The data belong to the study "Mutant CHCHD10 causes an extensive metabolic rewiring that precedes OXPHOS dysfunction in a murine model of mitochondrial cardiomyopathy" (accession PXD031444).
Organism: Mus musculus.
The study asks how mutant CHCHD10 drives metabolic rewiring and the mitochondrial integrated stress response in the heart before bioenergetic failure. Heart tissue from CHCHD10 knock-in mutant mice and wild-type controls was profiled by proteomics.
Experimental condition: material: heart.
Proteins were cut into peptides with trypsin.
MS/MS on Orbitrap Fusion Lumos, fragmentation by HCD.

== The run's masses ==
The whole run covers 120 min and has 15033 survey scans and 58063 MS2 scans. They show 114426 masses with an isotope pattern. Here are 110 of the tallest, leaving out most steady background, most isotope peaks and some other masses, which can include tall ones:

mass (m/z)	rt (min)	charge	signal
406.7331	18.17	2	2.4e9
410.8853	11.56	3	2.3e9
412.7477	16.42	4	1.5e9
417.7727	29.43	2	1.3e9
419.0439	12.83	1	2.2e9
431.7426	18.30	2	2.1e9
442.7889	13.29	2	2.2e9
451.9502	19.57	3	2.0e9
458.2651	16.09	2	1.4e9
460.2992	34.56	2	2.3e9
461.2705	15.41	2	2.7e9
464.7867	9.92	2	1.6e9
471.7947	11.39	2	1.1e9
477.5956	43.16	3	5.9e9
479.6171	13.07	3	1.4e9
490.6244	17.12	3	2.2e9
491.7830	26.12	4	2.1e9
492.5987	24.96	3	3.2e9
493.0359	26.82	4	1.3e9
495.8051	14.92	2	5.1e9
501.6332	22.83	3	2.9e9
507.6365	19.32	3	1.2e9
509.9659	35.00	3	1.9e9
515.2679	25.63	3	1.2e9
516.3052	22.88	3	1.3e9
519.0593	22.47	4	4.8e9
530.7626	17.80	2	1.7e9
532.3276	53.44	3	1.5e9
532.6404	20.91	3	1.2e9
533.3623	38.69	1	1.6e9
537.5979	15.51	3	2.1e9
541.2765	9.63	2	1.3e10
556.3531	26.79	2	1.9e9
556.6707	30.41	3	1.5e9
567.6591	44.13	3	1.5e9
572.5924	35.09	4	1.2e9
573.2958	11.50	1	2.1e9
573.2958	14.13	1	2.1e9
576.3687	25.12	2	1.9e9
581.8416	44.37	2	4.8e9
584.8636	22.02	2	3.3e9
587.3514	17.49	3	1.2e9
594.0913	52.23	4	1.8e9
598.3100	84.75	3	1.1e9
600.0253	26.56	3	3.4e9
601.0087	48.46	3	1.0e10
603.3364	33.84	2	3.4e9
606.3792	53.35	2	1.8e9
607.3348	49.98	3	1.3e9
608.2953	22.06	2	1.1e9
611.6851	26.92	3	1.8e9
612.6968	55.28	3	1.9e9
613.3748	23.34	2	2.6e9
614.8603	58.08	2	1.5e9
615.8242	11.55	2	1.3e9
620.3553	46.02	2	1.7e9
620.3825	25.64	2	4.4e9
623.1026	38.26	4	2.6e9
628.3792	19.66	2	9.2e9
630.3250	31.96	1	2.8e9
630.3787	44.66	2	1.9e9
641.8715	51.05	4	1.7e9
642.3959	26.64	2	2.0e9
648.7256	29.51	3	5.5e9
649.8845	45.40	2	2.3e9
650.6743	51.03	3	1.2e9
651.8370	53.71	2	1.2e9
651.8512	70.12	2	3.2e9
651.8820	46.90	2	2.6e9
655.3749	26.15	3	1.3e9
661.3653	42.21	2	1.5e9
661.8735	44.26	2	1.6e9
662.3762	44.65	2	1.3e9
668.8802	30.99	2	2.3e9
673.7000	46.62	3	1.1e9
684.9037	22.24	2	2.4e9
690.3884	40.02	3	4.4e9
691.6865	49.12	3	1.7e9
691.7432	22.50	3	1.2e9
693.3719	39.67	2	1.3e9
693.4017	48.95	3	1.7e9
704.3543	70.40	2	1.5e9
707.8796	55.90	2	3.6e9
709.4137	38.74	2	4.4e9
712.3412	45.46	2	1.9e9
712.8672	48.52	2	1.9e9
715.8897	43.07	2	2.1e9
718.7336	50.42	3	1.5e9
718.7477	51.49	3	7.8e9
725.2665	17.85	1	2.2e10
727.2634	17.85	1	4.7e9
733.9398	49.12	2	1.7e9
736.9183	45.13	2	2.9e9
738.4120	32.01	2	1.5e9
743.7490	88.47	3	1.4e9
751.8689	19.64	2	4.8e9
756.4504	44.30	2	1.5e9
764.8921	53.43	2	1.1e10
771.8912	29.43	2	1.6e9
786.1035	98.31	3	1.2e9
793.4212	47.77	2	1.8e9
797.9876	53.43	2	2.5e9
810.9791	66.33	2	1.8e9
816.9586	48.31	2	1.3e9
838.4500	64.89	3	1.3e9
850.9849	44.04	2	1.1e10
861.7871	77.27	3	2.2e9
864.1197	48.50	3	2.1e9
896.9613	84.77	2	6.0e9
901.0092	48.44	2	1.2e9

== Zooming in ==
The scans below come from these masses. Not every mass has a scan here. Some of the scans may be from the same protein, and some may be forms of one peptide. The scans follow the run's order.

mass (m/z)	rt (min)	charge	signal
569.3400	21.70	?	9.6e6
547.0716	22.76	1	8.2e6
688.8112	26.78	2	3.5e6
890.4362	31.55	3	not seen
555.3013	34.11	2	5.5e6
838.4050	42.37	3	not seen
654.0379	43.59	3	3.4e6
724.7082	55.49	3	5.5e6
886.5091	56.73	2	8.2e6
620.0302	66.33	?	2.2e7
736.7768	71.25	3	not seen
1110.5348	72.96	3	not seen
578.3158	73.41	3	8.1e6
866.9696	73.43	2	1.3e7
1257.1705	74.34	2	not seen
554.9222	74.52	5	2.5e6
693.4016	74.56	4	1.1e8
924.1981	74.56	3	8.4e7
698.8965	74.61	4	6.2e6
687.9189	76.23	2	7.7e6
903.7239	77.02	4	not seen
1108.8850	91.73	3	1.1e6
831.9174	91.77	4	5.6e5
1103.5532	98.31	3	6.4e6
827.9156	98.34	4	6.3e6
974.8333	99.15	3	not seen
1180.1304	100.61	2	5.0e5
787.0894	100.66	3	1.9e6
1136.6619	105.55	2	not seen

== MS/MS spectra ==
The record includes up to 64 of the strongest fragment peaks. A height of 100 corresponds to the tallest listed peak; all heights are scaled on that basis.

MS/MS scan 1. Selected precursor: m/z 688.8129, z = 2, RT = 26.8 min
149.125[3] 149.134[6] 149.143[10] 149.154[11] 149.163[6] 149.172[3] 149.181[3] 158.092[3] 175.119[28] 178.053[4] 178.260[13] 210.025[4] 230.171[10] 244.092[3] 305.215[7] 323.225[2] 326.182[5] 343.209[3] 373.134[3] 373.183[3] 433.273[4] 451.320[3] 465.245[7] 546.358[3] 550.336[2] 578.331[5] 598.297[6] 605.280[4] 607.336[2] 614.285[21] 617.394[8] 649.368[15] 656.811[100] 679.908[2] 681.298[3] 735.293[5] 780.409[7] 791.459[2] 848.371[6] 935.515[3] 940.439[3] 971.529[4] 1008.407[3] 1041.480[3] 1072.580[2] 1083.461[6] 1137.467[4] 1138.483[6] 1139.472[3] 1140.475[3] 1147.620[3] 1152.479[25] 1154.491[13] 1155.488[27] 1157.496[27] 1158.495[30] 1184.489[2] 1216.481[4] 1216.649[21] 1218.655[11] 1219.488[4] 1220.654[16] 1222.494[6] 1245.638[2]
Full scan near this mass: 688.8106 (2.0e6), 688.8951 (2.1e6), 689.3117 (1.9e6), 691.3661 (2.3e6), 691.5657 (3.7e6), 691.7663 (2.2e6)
ID: (tmtpro)-C(cam)IAMC(cam)M(ox)DR (90%)
Protein: Mitochondrial import inner membrane translocase subunit Tim13 (Timm13, P62075)
Labelled peaks: 158.092 -> y1-NH3, 175.119 -> y1, 305.215 -> whole tag, 373.183 -> y3-CH4SO, 465.245 -> b1, 550.336 -> a2, 578.331 -> b2, 649.368 -> b3, 656.811 -> precursor-CH4SO 2+, 735.293 -> y6-CH4SO, 780.409 -> b4, 940.439 -> b5, 1184.489 -> b7-H2O

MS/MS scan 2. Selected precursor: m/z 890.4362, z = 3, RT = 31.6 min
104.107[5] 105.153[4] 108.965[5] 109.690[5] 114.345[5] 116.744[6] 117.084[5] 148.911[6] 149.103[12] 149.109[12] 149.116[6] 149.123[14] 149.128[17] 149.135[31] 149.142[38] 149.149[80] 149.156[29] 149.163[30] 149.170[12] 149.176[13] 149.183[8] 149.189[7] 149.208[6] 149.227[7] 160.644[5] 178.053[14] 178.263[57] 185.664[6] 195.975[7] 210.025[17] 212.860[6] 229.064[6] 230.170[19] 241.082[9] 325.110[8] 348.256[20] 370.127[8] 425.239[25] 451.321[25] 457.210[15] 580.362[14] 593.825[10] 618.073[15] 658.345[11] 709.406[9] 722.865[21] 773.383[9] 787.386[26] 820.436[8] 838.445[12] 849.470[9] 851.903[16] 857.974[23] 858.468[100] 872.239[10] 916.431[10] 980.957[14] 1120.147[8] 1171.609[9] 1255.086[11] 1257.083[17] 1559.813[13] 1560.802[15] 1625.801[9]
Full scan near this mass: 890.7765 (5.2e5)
ID: (tmtpro)-RLPEQEEEEEEEEEEK(tmtpro) (99%)
Protein: Protein phosphatase 1F (Ppm1f, Q8CGA0)
Labelled peaks: 451.321 -> y1, 580.362 -> y2, 593.825 -> b7 2+, 658.345 -> b8 2+, 709.406 -> y3, 722.865 -> b9 2+, 787.386 -> b10 2+, 820.436 -> y4-H2O, 838.445 -> y4, 851.903 -> b11 2+, 916.431 -> b12 2+, 980.957 -> b13 2+

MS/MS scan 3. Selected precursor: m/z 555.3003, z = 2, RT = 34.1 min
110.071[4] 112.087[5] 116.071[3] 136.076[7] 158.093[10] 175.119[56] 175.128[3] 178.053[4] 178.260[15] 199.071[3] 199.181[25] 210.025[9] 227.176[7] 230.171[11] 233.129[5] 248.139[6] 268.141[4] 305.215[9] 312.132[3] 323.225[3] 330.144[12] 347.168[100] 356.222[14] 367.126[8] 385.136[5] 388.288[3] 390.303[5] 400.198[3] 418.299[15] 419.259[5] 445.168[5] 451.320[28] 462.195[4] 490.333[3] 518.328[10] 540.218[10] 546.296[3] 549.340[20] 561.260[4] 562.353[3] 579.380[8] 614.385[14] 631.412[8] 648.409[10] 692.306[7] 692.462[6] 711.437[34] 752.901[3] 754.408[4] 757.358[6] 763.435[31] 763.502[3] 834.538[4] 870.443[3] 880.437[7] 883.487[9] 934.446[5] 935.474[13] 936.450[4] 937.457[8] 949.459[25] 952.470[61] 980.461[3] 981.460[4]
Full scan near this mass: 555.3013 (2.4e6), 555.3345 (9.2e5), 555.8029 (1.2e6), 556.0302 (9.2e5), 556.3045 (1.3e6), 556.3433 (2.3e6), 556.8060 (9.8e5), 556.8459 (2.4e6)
ID: (tmtpro)-LMVDGDR (98%)
Protein: Plastin-3 (Pls3, Q99K51)
Labelled peaks: 112.087 -> imm R-NH3, 158.093 -> y1-NH3, 175.119 -> y1, 305.215 -> whole tag, 330.144 -> y3-NH3, 347.168 -> y3, 390.303 -> a1, 418.299 -> b1, 445.168 -> y4-NH3, 462.195 -> y4, 546.296 -> precursor-H2O 2+, 549.340 -> b2, 561.260 -> y5, 648.409 -> b3, 692.306 -> y6, 763.435 -> b4

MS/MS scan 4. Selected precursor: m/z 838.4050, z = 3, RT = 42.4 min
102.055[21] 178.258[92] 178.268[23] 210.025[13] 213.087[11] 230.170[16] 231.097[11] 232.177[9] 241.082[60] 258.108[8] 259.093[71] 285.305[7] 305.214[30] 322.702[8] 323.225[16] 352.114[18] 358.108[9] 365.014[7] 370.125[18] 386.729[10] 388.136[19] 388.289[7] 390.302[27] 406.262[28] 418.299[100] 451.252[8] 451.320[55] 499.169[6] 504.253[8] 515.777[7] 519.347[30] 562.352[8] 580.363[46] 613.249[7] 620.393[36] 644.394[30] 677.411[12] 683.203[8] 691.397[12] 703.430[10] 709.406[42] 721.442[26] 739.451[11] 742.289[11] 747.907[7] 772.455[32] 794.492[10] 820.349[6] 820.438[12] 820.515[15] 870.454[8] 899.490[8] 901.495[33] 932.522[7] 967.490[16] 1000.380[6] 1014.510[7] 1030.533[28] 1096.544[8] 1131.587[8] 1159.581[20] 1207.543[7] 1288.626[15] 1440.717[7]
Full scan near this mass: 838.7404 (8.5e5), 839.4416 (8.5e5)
Relative to scan 2, this peptide measures about 156.09 Da lighter. The peaks in common include scan 2's y1, y2 and y3.
ID: (tmtpro)-LPEQEEEEEEEEEEK(tmtpro) (99%)
Protein: Protein phosphatase 1F (Ppm1f, Q8CGA0)
Labelled peaks: 102.055 -> imm E, 305.214 -> whole tag, 370.125 -> internal EEE-H2O, 388.136 -> internal EEE, 390.302 -> a1, 418.299 -> b1, 451.320 -> y1, 562.352 -> y2-H2O, 580.363 -> y2, 613.249 -> internal PEQEE, 644.394 -> b3, 691.397 -> y3-H2O, 709.406 -> y3, 742.289 -> internal PEQEEE, 772.455 -> b4, 820.438 -> y4-H2O, 901.495 -> b5, 967.490 -> y5, 1030.533 -> b6, 1131.587 -> a7, 1159.581 -> b7, 1288.626 -> b8

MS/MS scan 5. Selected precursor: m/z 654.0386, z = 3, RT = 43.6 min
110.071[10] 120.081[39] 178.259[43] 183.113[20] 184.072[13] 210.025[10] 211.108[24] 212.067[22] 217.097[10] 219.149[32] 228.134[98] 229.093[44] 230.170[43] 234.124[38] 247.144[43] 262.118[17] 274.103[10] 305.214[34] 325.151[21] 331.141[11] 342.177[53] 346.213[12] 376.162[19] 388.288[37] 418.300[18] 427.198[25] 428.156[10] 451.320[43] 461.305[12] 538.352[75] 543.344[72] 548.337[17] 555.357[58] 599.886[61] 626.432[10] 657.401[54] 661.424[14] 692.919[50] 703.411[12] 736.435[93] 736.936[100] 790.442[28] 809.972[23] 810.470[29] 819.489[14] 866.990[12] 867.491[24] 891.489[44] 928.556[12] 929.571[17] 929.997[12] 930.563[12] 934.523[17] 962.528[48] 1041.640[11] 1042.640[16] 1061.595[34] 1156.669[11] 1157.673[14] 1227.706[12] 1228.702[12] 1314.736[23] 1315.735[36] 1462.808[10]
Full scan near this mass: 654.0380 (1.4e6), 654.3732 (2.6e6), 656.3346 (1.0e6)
ID: INNFSADIK(tmtpro)DSK(tmtpro) (99%)
Protein: Plastin-3 (Pls3, Q99K51)
Labelled peaks: 120.081 -> imm F, 211.108 -> b2-NH3, 228.134 -> b2, 274.103 -> internal SAD, 305.214 -> whole tag, 325.151 -> b3-NH3, 342.177 -> b3, 376.162 -> internal NNF, 451.320 -> y1, 538.352 -> y2, 543.344 -> y4 2+, 599.886 -> y5 2+, 657.401 -> y6 2+, 661.424 -> internal DIK(tmtpro), 692.919 -> y7 2+, 736.435 -> y8 2+, 736.936 -> y8 2+ M+1, 809.972 -> y9 2+, 810.470 -> y9 2+ M+1, 866.990 -> y10 2+, 867.491 -> y10 2+ M+1

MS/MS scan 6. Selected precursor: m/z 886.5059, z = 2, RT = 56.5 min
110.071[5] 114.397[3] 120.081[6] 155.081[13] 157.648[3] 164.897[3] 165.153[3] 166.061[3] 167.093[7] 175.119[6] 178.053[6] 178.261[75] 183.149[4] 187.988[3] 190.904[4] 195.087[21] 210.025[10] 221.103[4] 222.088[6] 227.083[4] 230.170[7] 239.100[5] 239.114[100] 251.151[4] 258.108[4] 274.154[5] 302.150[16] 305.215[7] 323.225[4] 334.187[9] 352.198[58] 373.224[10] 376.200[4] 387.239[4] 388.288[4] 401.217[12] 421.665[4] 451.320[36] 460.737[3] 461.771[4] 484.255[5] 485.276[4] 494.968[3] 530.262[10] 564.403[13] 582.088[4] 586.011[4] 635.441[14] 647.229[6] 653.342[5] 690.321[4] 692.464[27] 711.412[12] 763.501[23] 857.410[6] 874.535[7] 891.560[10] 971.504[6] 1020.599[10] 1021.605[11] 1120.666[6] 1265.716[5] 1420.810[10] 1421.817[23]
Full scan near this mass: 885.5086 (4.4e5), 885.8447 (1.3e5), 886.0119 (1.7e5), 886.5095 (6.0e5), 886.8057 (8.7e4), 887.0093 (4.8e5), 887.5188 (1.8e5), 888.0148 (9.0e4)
ID: THLPGFVEQAGALK(tmtpro) (99%)
Protein: Peroxiredoxin-5, mitochondrial (Prdx5, P99029)
Labelled peaks: 110.071 -> imm H, 120.081 -> imm F, 155.081 -> internal PG, 221.103 -> b2-H2O, 239.114 -> b2, 251.151 -> internal HL, 258.108 -> internal EQ, 302.150 -> internal PGF, 305.215 -> whole tag, 334.187 -> b3-H2O, 352.198 -> b3, 401.217 -> internal PGFV, 451.320 -> y1, 530.262 -> internal PGFVE, 564.403 -> y2, 635.441 -> y3, 653.342 -> b6, 692.464 -> y4, 763.501 -> y5, 874.535 -> y6-NH3, 891.560 -> y6, 1020.599 -> y7, 1021.605 -> y7 M+1, 1420.810 -> y11

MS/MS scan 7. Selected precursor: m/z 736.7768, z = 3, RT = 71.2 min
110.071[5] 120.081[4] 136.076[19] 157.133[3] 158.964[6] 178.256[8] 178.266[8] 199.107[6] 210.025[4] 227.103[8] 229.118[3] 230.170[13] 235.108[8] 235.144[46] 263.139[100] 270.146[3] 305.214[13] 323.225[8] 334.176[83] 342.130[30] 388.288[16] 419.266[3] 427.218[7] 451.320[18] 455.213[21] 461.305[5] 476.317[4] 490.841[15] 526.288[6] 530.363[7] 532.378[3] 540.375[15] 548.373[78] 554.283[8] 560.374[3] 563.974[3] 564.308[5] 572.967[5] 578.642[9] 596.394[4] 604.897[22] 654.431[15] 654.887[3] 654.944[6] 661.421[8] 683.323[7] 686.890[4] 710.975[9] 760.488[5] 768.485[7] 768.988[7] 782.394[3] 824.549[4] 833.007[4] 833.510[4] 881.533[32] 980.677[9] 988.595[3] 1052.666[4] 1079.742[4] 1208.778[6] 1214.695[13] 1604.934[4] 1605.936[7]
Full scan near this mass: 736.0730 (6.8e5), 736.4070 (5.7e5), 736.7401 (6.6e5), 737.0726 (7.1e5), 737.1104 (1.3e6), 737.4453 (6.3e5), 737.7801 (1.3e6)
ID: VYALPEDLVEVK(tmtpro)PK(tmtpro) (99%)
Protein: Plastin-3 (Pls3, Q99K51)
Labelled peaks: 136.076 -> imm Y, 199.107 -> internal PE-CO, 227.103 -> internal PE, 229.118 -> internal DL, 235.108 -> internal YA, 235.144 -> a2, 263.139 -> b2, 305.214 -> whole tag, 334.176 -> b3, 342.130 -> internal PED, 451.320 -> y1, 455.213 -> internal LPED, 490.841 -> y3 2+, 530.363 -> y2-H2O, 532.378 -> internal VK(tmtpro), 540.375 -> y4 2+, 548.373 -> y2, 554.283 -> internal PEDLV, 604.897 -> y5 2+, 654.431 -> y6 2+, 661.421 -> internal EVK(tmtpro), 683.323 -> internal PEDLVE, 710.975 -> y7 2+, 760.488 -> internal VEVK(tmtpro), 768.485 -> y8 2+, 768.988 -> y8 2+ M+1, 833.007 -> y9 2+, 833.510 -> y9 2+ M+1, 881.533 -> y10 2+, 980.677 -> y3, 1079.742 -> y4, 1208.778 -> y5

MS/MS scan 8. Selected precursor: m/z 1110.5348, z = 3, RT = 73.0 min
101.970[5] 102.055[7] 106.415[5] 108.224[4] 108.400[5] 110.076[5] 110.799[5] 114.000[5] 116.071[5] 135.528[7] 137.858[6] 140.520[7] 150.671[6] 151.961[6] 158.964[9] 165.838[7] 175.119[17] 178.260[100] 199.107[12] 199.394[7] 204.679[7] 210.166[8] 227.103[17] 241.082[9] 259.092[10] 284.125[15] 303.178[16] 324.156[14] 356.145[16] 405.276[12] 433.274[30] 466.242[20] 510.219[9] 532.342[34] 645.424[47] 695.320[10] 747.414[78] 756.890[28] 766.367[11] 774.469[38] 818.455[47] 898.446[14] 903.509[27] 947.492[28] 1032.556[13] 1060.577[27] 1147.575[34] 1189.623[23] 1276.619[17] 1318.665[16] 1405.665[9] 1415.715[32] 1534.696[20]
ID: (tmtpro)-QVLEEEDEEEPEGPPEELEAPALYGAR (99%)
Protein: Ubiquinol-cytochrome c reductase complex assembly factor 4 (Uqcc4, Q6RUT7)
Labelled peaks: 102.055 -> imm E, 175.119 -> y1, 199.107 -> internal EP-CO, 227.103 -> internal EP, 241.082 -> internal EE-H2O, 259.092 -> internal EE, 284.125 -> internal PEG, 303.178 -> y3, 324.156 -> internal PPE, 356.145 -> internal EEP, 405.276 -> a1, 433.274 -> b1, 466.242 -> y4, 532.342 -> b2, 645.424 -> b3, 695.320 -> internal PPEELE, 747.414 -> y7, 756.890 -> y14 2+, 774.469 -> b4, 818.455 -> y8, 898.446 -> y17 2+, 903.509 -> b5, 947.492 -> y9, 1032.556 -> b6, 1060.577 -> y10, 1147.575 -> b7, 1189.623 -> y11, 1276.619 -> b8, 1318.665 -> y12, 1405.665 -> b9, 1415.715 -> y13, 1534.696 -> b10

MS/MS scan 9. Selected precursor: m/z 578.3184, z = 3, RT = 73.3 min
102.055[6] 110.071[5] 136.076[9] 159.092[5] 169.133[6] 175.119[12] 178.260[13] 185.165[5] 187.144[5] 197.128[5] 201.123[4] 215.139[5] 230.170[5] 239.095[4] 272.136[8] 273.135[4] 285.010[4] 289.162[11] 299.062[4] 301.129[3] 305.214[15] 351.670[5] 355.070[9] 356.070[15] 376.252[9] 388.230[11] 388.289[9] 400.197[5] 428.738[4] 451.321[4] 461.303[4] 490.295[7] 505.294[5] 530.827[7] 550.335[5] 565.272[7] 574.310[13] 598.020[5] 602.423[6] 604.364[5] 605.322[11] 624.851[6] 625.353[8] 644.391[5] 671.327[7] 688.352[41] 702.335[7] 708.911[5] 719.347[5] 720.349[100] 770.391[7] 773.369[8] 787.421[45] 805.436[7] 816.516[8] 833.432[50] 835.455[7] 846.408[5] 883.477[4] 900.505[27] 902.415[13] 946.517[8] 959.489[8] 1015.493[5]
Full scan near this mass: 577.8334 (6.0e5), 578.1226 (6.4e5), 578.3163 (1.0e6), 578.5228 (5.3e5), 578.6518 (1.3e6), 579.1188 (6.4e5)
ID: (tmtpro)-ANDDIIVNWVNR (99%)
Protein: Plastin-3 (Pls3, Q99K51)
Labelled peaks: 159.092 -> imm W, 175.119 -> y1, 272.136 -> y2-NH3, 273.135 -> internal NW-CO, 289.162 -> y2, 301.129 -> internal NW, 305.214 -> whole tag, 376.252 -> b1, 388.230 -> y3, 400.197 -> internal VNW, 490.295 -> b2, 574.310 -> y4, 605.322 -> b3, 671.327 -> y5-NH3, 688.352 -> y5, 702.335 -> b4-H2O, 720.349 -> b4, 770.391 -> y6-NH3, 787.421 -> y6, 805.436 -> a5, 833.432 -> b5, 883.477 -> y7-NH3, 900.505 -> y7, 946.517 -> b6

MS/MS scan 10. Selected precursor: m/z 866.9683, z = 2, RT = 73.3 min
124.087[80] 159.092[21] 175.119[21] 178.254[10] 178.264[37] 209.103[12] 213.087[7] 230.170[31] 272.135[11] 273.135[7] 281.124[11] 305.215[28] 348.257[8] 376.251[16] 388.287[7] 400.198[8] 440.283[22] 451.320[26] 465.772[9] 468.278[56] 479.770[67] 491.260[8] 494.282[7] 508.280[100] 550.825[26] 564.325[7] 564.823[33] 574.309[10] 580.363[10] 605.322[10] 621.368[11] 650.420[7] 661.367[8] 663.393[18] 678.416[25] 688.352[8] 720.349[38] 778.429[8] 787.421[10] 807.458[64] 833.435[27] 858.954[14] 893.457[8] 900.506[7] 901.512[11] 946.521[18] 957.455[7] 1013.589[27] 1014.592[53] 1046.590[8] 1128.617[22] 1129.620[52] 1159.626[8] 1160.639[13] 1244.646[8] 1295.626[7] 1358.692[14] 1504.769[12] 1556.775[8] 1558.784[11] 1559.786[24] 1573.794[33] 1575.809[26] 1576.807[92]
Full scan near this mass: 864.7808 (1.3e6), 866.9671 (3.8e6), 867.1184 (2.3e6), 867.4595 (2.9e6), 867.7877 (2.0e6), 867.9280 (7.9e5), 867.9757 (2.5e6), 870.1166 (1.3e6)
The same neutral mass as scan 9, in a different charge state and at about the same time. Recurring here: scan 9's b4, b5, b6, y1, y4, y5, y6 and y7.
ID: (tmtpro)-ANDDIIVNWVNR (99%)
Protein: Plastin-3 (Pls3, Q99K51)
Labelled peaks: 159.092 -> imm W, 175.119 -> y1, 272.135 -> y2-NH3, 305.215 -> whole tag, 348.257 -> a1, 376.251 -> b1, 574.309 -> y4, 605.322 -> b3, 688.352 -> y5, 720.349 -> b4, 787.421 -> y6, 833.435 -> b5, 900.506 -> y7, 946.521 -> b6, 1013.589 -> y8, 1128.617 -> y9, 1159.626 -> b8

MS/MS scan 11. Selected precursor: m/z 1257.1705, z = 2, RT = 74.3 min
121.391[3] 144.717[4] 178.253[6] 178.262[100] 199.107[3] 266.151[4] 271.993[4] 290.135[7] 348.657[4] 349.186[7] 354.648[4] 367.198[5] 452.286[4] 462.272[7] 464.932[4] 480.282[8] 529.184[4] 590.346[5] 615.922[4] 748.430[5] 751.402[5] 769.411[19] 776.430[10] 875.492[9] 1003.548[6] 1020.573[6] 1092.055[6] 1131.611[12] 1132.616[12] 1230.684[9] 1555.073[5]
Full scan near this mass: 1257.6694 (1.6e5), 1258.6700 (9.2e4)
ID: (tmtpro)-EVGWVQQVPNTTTPPATLPSS (90%)
Protein: Cytoglobin (Cygb, Q9CX80)
Labelled peaks: 266.151 -> internal PPA, 290.135 -> y3, 367.198 -> internal TPPA, 480.282 -> internal PPATL, 590.346 -> b3, 748.430 -> a4, 751.402 -> y8-H2O, 769.411 -> y8, 776.430 -> b4, 875.492 -> b5, 1003.548 -> b6, 1131.611 -> b7, 1132.616 -> b7 M+1, 1230.684 -> b8

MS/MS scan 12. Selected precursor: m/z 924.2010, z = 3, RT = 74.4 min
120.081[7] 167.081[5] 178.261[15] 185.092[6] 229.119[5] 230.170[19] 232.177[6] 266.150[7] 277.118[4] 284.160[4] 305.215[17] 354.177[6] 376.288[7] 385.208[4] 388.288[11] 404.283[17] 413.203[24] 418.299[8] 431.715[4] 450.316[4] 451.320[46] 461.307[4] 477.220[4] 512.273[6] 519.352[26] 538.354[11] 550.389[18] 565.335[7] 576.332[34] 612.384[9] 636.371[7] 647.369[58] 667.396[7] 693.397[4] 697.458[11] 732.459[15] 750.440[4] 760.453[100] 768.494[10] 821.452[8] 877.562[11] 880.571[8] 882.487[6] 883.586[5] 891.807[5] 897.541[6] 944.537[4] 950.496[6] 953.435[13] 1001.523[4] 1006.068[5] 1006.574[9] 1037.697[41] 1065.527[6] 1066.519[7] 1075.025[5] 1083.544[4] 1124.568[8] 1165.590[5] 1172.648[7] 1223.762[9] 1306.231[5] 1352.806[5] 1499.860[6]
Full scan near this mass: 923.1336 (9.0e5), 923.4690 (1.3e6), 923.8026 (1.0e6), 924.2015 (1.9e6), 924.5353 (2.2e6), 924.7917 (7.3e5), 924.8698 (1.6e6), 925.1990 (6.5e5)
ID: (tmtpro)-VGDAIPSVEVFEGEPGK(tmtpro)K(tmtpro) (99%)
Protein: Peroxiredoxin-5, mitochondrial (Prdx5, P99029)
Labelled peaks: 120.081 -> imm F, 167.081 -> internal PS-H2O, 185.092 -> internal PS, 229.119 -> internal VE, 266.150 -> internal PSV-H2O, 277.118 -> internal FE, 284.160 -> internal PSV, 305.215 -> whole tag, 376.288 -> a1, 404.283 -> b1, 413.203 -> internal PSVE, 451.320 -> y1, 461.307 -> b2, 512.273 -> internal PSVEV, 519.352 -> y4 2+, 576.332 -> b3, 612.384 -> y6 2+, 647.369 -> b4, 732.459 -> a5, 750.440 -> y8 2+, 760.453 -> b5, 944.537 -> b7, 1006.068 -> y13 2+, 1006.574 -> y13 2+ M+1, 1037.697 -> y4, 1172.648 -> b9, 1223.762 -> y6, 1352.806 -> y7, 1499.860 -> y8
Likely also present: (tmtpro)-GSNTC(cam)ELVFEDC(cam)K(tmtpro)VPAANVLSQESK(tmtpro), 4+, precursor 924.49. Ions: 538.354 -> y2, 667.396 -> y3, 882.487 -> y5, 953.435 -> b6, 1066.519 -> b7, 1165.590 -> b8

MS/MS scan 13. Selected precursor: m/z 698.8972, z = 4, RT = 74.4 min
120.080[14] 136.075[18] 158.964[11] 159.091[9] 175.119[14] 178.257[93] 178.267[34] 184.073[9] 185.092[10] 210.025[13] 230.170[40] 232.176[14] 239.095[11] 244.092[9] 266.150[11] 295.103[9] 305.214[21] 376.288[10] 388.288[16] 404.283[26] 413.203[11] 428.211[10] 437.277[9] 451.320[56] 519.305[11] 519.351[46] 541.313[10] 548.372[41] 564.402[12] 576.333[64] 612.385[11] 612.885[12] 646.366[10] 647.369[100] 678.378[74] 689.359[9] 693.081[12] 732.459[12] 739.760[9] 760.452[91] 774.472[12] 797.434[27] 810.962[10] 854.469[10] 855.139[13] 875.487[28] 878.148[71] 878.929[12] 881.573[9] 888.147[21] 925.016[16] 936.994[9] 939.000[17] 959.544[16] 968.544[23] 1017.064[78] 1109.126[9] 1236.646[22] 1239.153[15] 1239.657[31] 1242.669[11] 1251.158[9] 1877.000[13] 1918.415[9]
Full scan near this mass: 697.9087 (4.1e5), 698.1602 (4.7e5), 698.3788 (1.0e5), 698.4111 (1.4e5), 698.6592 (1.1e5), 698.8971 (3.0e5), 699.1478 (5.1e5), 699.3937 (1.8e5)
Compared with scan 12, this peptide measures about 21.98 Da heavier. Shared peaks include that scan's b1, b3, b4, b5, y1, y4 2+ and y6 2+. Moved by the same mass, divided by the ion's charge: that scan's y13 2+ to 1017.064.
ID: (tmtpro)-VGDAIPSVEVFEGEPGK(tmtpro)K(tmtpro) and a sodium ion in place of a proton (+21.982 Da), position not fixed by the fragments (90%)
Protein: Peroxiredoxin-5, mitochondrial (Prdx5, P99029)
Labelled peaks: 120.080 -> imm F, 185.092 -> internal PS, 244.092 -> internal GDA, 305.214 -> whole tag, 376.288 -> a1, 404.283 -> b1, 413.203 -> internal PSVE, 451.320 -> y1, 519.351 -> y4 2+, 576.333 -> b3, 612.385 -> y6 2+, 612.885 -> y6 2+ M+1, 647.369 -> b4, 678.378 -> y13 3+, 732.459 -> a5, 739.760 -> y15 3+, 760.452 -> b5, 810.962 -> y9 2+, 875.487 -> y10 2+, 925.016 -> y11 2+, 968.544 -> y12 2+, 1017.064 -> y13 2+, 1109.126 -> y15 2+

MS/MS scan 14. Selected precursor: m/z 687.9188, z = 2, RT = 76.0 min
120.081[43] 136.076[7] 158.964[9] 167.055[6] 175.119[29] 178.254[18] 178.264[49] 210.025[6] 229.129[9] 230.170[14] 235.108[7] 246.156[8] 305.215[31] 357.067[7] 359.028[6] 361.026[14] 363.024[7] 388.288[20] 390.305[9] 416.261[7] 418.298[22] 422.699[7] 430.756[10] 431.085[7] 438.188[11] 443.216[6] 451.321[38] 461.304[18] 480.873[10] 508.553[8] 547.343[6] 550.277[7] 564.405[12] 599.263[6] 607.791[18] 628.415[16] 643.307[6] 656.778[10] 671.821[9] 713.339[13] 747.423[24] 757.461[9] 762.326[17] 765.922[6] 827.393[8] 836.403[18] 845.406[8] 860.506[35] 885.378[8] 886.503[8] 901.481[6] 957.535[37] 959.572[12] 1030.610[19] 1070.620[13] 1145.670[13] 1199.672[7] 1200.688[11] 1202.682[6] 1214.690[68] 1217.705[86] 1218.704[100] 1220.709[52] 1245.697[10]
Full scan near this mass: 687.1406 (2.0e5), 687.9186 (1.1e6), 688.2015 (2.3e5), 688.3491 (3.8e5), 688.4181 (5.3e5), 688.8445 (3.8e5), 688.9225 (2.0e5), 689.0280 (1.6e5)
ID: (tmtpro)-IAEELVAVAR (99%)
Protein: Protein phosphatase 1F (Ppm1f, Q8CGA0)
Labelled peaks: 175.119 -> y1, 229.129 -> y2-NH3, 246.156 -> y2, 305.215 -> whole tag, 390.305 -> a1, 416.261 -> y4, 418.298 -> b1, 443.216 -> internal AEEL, 628.415 -> y6, 747.423 -> b4, 757.461 -> y7, 860.506 -> b5, 886.503 -> y8, 957.535 -> y9, 959.572 -> b6, 1030.610 -> b7

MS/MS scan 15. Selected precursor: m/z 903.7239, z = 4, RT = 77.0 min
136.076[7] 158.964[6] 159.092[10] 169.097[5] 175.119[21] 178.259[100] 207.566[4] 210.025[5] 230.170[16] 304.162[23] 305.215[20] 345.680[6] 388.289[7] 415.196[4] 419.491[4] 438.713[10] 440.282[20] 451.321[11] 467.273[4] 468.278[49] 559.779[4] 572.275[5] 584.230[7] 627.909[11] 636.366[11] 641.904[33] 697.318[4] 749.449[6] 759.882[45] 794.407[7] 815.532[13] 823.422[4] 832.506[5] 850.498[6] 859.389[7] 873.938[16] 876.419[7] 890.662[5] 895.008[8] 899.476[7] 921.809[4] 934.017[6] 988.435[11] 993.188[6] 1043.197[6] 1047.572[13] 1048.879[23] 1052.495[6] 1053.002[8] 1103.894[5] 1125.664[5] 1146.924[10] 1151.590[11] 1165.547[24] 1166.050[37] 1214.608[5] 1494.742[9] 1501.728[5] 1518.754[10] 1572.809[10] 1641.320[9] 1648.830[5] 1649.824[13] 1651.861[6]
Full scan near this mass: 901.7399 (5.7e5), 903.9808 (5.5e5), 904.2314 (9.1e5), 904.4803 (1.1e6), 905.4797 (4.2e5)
ID: (tmtpro)-YPALTK(tmtpro)PENQDIDWTLLEGETREER (99%)
Protein: Plastin-3 (Pls3, Q99K51)
Labelled peaks: 136.076 -> imm Y, 159.092 -> imm W, 169.097 -> internal PA, 175.119 -> y1, 304.162 -> y2, 305.215 -> whole tag, 345.680 -> y5 2+, 415.196 -> y3-H2O, 438.713 -> y7 2+, 440.282 -> a1, 468.278 -> b1, 559.779 -> y9 2+, 572.275 -> y4-NH3, 584.230 -> internal PENQD, 636.366 -> b3, 641.904 -> b6 2+, 697.318 -> internal PENQDI, 749.449 -> b4, 759.882 -> y12 2+, 815.532 -> internal PALTK(tmtpro), 850.498 -> b5, 859.389 -> y7-NH3, 873.938 -> y14 2+, 876.419 -> y7, 899.476 -> precursor-NH3 4+, 988.435 -> y8-NH3, 1047.572 -> b13 2+, 1048.879 -> y24 3+, 1052.495 -> y17 2+, 1053.002 -> y17 2+ M+1, 1165.547 -> y19 2+, 1166.050 -> y19 2+ M+1, 1214.608 -> y10-NH3, 1501.728 -> y12-NH3, 1518.754 -> y12, 1572.809 -> y24 2+

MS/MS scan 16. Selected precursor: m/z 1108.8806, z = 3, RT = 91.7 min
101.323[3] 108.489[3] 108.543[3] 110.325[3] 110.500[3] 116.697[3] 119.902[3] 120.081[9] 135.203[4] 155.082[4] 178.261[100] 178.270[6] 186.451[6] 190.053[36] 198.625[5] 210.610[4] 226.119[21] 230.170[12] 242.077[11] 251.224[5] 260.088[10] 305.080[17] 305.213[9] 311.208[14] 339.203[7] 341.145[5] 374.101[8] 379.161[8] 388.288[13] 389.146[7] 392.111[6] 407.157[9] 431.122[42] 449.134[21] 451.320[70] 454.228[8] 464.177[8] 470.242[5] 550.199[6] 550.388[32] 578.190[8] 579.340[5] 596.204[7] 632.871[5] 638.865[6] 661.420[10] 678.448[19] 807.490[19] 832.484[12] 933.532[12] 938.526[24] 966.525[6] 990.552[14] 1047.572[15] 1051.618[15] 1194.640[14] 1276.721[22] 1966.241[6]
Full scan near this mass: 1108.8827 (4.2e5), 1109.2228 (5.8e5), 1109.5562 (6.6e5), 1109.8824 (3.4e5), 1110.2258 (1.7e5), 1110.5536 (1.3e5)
ID: (ac)-M(ox)DSGFGSDFGGTGGGK(tmtpro)LDPGAIMEQVK(tmtpro) (90%)
Protein: Mitochondrial import inner membrane translocase subunit Tim13 (Timm13, P62075)
Labelled peaks: 120.081 -> imm F, 155.082 -> internal PG, 190.053 -> b1, 226.119 -> internal PGA, 242.077 -> internal DSG-H2O, 260.088 -> internal DSG, 305.080 -> b2, 305.213 -> whole tag, 339.203 -> internal PGAI, 341.145 -> internal DPGA, 374.101 -> b3-H2O, 389.146 -> internal MEQ, 392.111 -> b3, 407.157 -> internal DSGF, 431.122 -> b4-H2O, 449.134 -> b4, 451.320 -> y1, 470.242 -> internal PGAIM, 550.388 -> y2, 578.190 -> b5-H2O, 596.204 -> b5, 638.865 -> y9 2+, 661.420 -> y3-NH3, 678.448 -> y3, 807.490 -> y4, 938.526 -> y5, 1051.618 -> y6, 1276.721 -> y9

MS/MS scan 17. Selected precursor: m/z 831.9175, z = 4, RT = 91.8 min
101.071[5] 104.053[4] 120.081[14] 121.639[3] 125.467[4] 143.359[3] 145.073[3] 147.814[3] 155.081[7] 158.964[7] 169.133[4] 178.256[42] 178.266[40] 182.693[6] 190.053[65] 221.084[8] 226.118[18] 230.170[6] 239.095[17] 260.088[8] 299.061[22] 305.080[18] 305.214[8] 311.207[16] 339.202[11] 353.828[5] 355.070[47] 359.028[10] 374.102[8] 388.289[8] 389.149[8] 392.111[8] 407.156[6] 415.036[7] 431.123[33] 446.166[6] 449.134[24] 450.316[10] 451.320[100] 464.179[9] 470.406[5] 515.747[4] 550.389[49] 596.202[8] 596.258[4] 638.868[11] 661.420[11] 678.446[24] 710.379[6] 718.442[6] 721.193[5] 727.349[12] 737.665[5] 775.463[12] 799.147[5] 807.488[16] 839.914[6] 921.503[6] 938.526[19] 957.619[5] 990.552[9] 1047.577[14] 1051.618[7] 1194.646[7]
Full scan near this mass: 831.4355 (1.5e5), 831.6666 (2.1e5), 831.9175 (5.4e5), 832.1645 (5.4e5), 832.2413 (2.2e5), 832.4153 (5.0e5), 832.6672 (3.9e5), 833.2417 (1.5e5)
The same neutral mass as scan 16, in a different charge state and at about the same time. The peaks in common include that scan's b5, y1, y2, y3, y4, y5, y6 and y9 2+.
ID: (ac)-M(ox)DSGFGSDFGGTGGGK(tmtpro)LDPGAIMEQVK(tmtpro) (90%)
Protein: Mitochondrial import inner membrane translocase subunit Tim13 (Timm13, P62075)
Labelled peaks: 101.071 -> imm Q, 104.053 -> imm M, 120.081 -> imm F, 155.081 -> internal PG, 190.053 -> b1, 226.118 -> internal PGA, 260.088 -> internal DSG, 305.080 -> b2, 305.214 -> whole tag, 339.202 -> internal PGAI, 374.102 -> b3-H2O, 389.149 -> internal MEQ, 392.111 -> b3, 407.156 -> internal DSGF, 431.123 -> b4-H2O, 449.134 -> b4, 451.320 -> y1, 550.389 -> y2, 596.202 -> b5, 638.868 -> y9 2+, 661.420 -> y3-NH3, 678.446 -> y3, 718.442 -> internal GK(tmtpro)LD, 807.488 -> y4, 921.503 -> y5-NH3, 938.526 -> y5, 1051.618 -> y6

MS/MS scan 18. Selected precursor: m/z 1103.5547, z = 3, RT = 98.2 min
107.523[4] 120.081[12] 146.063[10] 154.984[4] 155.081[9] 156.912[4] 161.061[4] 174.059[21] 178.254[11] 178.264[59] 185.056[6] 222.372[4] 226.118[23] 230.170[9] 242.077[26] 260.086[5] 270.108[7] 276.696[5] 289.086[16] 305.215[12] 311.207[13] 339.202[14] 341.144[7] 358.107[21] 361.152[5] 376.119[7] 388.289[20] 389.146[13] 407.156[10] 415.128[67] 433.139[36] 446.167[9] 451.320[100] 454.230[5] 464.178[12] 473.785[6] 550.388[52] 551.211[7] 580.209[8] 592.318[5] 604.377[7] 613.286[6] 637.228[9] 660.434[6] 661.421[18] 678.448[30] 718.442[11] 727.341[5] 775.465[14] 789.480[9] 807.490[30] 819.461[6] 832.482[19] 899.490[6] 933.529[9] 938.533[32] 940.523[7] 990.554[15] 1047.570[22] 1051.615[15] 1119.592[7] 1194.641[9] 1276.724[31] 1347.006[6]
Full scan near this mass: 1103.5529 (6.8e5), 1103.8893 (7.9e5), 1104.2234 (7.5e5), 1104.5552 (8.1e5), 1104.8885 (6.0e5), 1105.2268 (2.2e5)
Against scan 16, this peptide measures about 15.98 Da lighter. Recurring here: that scan's y1, y2, y3, y4, y5, y6 and y9.
ID: (ac)-MDSGFGSDFGGTGGGK(tmtpro)LDPGAIMEQVK(tmtpro) (99%)
Protein: Mitochondrial import inner membrane translocase subunit Tim13 (Timm13, P62075)
Labelled peaks: 120.081 -> imm F, 146.063 -> a1, 155.081 -> internal PG, 174.059 -> b1, 226.118 -> internal PGA, 242.077 -> internal DSG-H2O, 260.086 -> internal DSG, 270.108 -> internal DPG, 289.086 -> b2, 305.215 -> whole tag, 339.202 -> internal PGAI, 341.144 -> internal DPGA, 358.107 -> b3-H2O, 376.119 -> b3, 389.146 -> internal MEQ, 407.156 -> internal DSGF, 415.128 -> b4-H2O, 433.139 -> b4, 451.320 -> y1, 550.388 -> y2, 580.209 -> b5, 604.377 -> internal GGGK(tmtpro), 637.228 -> b6, 660.434 -> y3-H2O, 661.421 -> y3-NH3, 678.448 -> y3, 718.442 -> internal GK(tmtpro)LD, 789.480 -> y4-H2O, 807.490 -> y4, 938.533 -> y5, 1051.615 -> y6, 1276.724 -> y9

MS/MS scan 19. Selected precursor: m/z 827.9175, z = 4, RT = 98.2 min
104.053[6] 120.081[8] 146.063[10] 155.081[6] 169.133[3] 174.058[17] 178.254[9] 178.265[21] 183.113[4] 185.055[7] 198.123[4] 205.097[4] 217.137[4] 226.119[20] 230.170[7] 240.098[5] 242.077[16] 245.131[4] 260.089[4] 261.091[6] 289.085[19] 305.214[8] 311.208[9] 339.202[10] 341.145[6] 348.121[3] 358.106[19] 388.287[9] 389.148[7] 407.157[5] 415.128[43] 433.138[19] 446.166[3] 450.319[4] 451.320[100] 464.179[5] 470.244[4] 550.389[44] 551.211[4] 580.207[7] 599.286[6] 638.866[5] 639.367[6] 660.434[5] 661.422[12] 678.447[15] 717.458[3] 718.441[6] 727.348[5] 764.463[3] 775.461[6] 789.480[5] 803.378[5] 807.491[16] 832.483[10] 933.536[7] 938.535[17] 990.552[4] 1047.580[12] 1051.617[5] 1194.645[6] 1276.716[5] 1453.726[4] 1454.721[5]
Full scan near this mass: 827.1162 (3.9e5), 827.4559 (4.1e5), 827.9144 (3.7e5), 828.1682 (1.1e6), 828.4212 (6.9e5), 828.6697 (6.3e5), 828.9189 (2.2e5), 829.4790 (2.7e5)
The same neutral mass as scan 18, in a different charge state and at about the same time. Recurring here: that scan's b5, y1, y2, y3, y4, y5, y6 and y9.
ID: (ac)-MDSGFGSDFGGTGGGK(tmtpro)LDPGAIMEQVK(tmtpro) (90%)
Protein: Mitochondrial import inner membrane translocase subunit Tim13 (Timm13, P62075)
Labelled peaks: 104.053 -> imm M, 120.081 -> imm F, 146.063 -> a1, 155.081 -> internal PG, 174.058 -> b1, 205.097 -> internal GF, 217.137 -> internal IM-CO, 226.119 -> internal PGA, 242.077 -> internal DSG-H2O, 245.131 -> internal IM, 260.089 -> internal DSG, 261.091 -> a2, 289.085 -> b2, 305.214 -> whole tag, 339.202 -> internal PGAI, 341.145 -> internal DPGA, 348.121 -> a3, 358.106 -> b3-H2O, 389.148 -> internal MEQ, 407.157 -> internal DSGF, 415.128 -> b4-H2O, 433.138 -> b4, 451.320 -> y1, 470.244 -> internal PGAIM, 550.389 -> y2, 580.207 -> b5, 599.286 -> internal PGAIME, 638.866 -> y9 2+, 639.367 -> y9 2+ M+1, 660.434 -> y3-H2O, 661.422 -> y3-NH3, 678.447 -> y3, 718.441 -> internal GK(tmtpro)LD, 789.480 -> y4-H2O, 807.491 -> y4, 938.535 -> y5, 1051.617 -> y6, 1276.716 -> y9

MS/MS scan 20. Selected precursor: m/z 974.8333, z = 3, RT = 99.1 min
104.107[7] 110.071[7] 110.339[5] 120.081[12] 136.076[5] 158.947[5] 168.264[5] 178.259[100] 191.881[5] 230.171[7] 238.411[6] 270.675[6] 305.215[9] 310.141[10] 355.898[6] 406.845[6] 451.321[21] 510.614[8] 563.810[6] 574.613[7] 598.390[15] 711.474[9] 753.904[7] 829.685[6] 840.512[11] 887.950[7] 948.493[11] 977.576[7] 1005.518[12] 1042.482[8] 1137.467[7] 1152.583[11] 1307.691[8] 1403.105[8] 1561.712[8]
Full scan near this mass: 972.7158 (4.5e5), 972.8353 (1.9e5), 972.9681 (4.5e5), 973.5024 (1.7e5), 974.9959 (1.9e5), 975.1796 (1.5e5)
ID: (tmtpro)-VDLNSN(deam)GFIC(cam)DYELHELFK(tmtpro) (80%) or (tmtpro)-VDLN(deam)SNGFIC(cam)DYELHELFK(tmtpro) (10%)
Protein: Plastin-3 (Pls3, Q99K51)
Labelled peaks for the first candidate: 110.071 -> imm H, 120.081 -> imm F, 136.076 -> imm Y, 305.215 -> whole tag, 451.321 -> y1, 598.390 -> y2, 711.474 -> y3, 840.512 -> y4, 948.493 -> b6, 977.576 -> y5, 1005.518 -> b7, 1152.583 -> b8

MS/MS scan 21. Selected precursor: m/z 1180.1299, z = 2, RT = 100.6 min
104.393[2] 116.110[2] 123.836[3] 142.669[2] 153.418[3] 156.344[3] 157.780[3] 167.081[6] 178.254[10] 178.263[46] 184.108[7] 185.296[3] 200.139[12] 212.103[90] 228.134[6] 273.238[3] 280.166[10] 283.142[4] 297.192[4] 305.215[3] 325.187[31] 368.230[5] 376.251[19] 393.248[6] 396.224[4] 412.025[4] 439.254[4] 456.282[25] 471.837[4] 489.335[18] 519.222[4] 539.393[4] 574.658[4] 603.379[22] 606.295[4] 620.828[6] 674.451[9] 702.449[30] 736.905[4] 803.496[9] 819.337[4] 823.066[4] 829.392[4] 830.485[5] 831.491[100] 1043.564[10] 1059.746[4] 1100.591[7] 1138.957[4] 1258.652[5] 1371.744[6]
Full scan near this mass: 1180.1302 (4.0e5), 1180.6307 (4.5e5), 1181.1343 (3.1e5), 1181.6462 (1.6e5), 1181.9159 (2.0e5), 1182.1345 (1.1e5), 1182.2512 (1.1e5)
ID: (tmtpro)-ALNVEPDGTGLTC(cam)SLAPNIL (99%)
Protein: Peroxiredoxin-5, mitochondrial (Prdx5, P99029)
Labelled peaks: 184.108 -> internal PN-CO, 200.139 -> internal LN-CO, 212.103 -> internal PN, 228.134 -> internal LN, 283.142 -> internal APN, 305.215 -> whole tag, 325.187 -> internal PNI, 376.251 -> b1, 396.224 -> internal LAPN, 439.254 -> y4-NH3, 456.282 -> y4, 489.335 -> b2, 603.379 -> b3, 674.451 -> a4, 702.449 -> b4, 803.496 -> a5, 831.491 -> b5, 1043.564 -> b7, 1100.591 -> b8, 1258.652 -> b10, 1371.744 -> b11

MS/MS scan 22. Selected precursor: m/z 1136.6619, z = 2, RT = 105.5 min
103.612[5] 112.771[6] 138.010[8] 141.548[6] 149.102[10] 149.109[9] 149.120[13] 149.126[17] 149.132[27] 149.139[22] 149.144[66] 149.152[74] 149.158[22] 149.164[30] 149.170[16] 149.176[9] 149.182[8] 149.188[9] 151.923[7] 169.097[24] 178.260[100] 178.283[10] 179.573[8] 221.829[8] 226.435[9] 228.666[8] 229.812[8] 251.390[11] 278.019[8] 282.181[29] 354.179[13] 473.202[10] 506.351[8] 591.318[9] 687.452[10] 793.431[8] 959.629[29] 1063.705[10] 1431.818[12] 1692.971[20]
ID: unidentified

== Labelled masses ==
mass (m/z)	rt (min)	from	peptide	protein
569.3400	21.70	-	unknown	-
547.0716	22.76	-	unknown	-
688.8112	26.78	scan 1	(tmtpro)-C(cam)IAMC(cam)M(ox)DR	Timm13
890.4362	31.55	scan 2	(tmtpro)-RLPEQEEEEEEEEEEK(tmtpro)	Ppm1f
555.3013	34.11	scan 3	(tmtpro)-LMVDGDR	Pls3
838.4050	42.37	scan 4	(tmtpro)-LPEQEEEEEEEEEEK(tmtpro)	Ppm1f
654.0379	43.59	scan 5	INNFSADIK(tmtpro)DSK(tmtpro)	Pls3
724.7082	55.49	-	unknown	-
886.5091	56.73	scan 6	THLPGFVEQAGALK(tmtpro)	Prdx5
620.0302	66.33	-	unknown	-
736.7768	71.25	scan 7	VYALPEDLVEVK(tmtpro)PK(tmtpro)	Pls3
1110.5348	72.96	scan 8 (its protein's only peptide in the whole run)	(tmtpro)-QVLEEEDEEEPEGPPEELEAPALYGAR	Uqcc4 (rests on one peptide)
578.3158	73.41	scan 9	(tmtpro)-ANDDIIVNWVNR	Pls3
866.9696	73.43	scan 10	(tmtpro)-ANDDIIVNWVNR	Pls3
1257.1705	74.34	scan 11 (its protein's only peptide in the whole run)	(tmtpro)-EVGWVQQVPNTTTPPATLPSS	Cygb (rests on one peptide)
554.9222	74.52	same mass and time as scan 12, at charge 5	(tmtpro)-VGDAIPSVEVFEGEPGK(tmtpro)K(tmtpro)	Prdx5
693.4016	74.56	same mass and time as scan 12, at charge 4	(tmtpro)-VGDAIPSVEVFEGEPGK(tmtpro)K(tmtpro)	Prdx5
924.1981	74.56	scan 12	(tmtpro)-VGDAIPSVEVFEGEPGK(tmtpro)K(tmtpro)	Prdx5
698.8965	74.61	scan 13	(tmtpro)-VGDAIPSVEVFEGEPGK(tmtpro)K(tmtpro) and a sodium ion in place of a proton (+21.982 Da), position not fixed by the fragments	Prdx5
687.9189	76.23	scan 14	(tmtpro)-IAEELVAVAR	Ppm1f
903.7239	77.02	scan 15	(tmtpro)-YPALTK(tmtpro)PENQDIDWTLLEGETREER	Pls3
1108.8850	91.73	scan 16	(ac)-M(ox)DSGFGSDFGGTGGGK(tmtpro)LDPGAIMEQVK(tmtpro)	Timm13
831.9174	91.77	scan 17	(ac)-M(ox)DSGFGSDFGGTGGGK(tmtpro)LDPGAIMEQVK(tmtpro)	Timm13
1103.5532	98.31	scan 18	(ac)-MDSGFGSDFGGTGGGK(tmtpro)LDPGAIMEQVK(tmtpro)	Timm13
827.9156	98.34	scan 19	(ac)-MDSGFGSDFGGTGGGK(tmtpro)LDPGAIMEQVK(tmtpro)	Timm13
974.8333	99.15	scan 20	(tmtpro)-VDLNSN(deam)GFIC(cam)DYELHELFK(tmtpro) (site uncertain)	Pls3
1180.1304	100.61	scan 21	(tmtpro)-ALNVEPDGTGLTC(cam)SLAPNIL	Prdx5
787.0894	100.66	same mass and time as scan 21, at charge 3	(tmtpro)-ALNVEPDGTGLTC(cam)SLAPNIL	Prdx5
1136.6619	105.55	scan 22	unknown	-

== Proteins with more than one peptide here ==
- Scans 1, 16, 17, 18 and 19: 2 peptides of Mitochondrial import inner membrane translocase subunit Tim13 (Timm13, P62075). These scans cover residues 1-27 and 65-72 of its 95 residues.
- Scans 2, 4 and 14: 3 peptides of Protein phosphatase 1F (Ppm1f, Q8CGA0). These scans cover residues 96-111 and 386-395 of its 452 residues.
- Scans 3, 5, 7, 9, 10, 15 and 20: 6 peptides of Plastin-3 (Pls3, Q99K51). These scans cover residues 24-42, 60-66, 289-300, 377-401, 519-530 and 600-613 of its 630 residues.
- Scans 6, 12, 13 and 21: 3 peptides of Peroxiredoxin-5, mitochondrial (Prdx5, P99029). These scans cover residues 54-71, 99-112 and 188-207 of its 210 residues.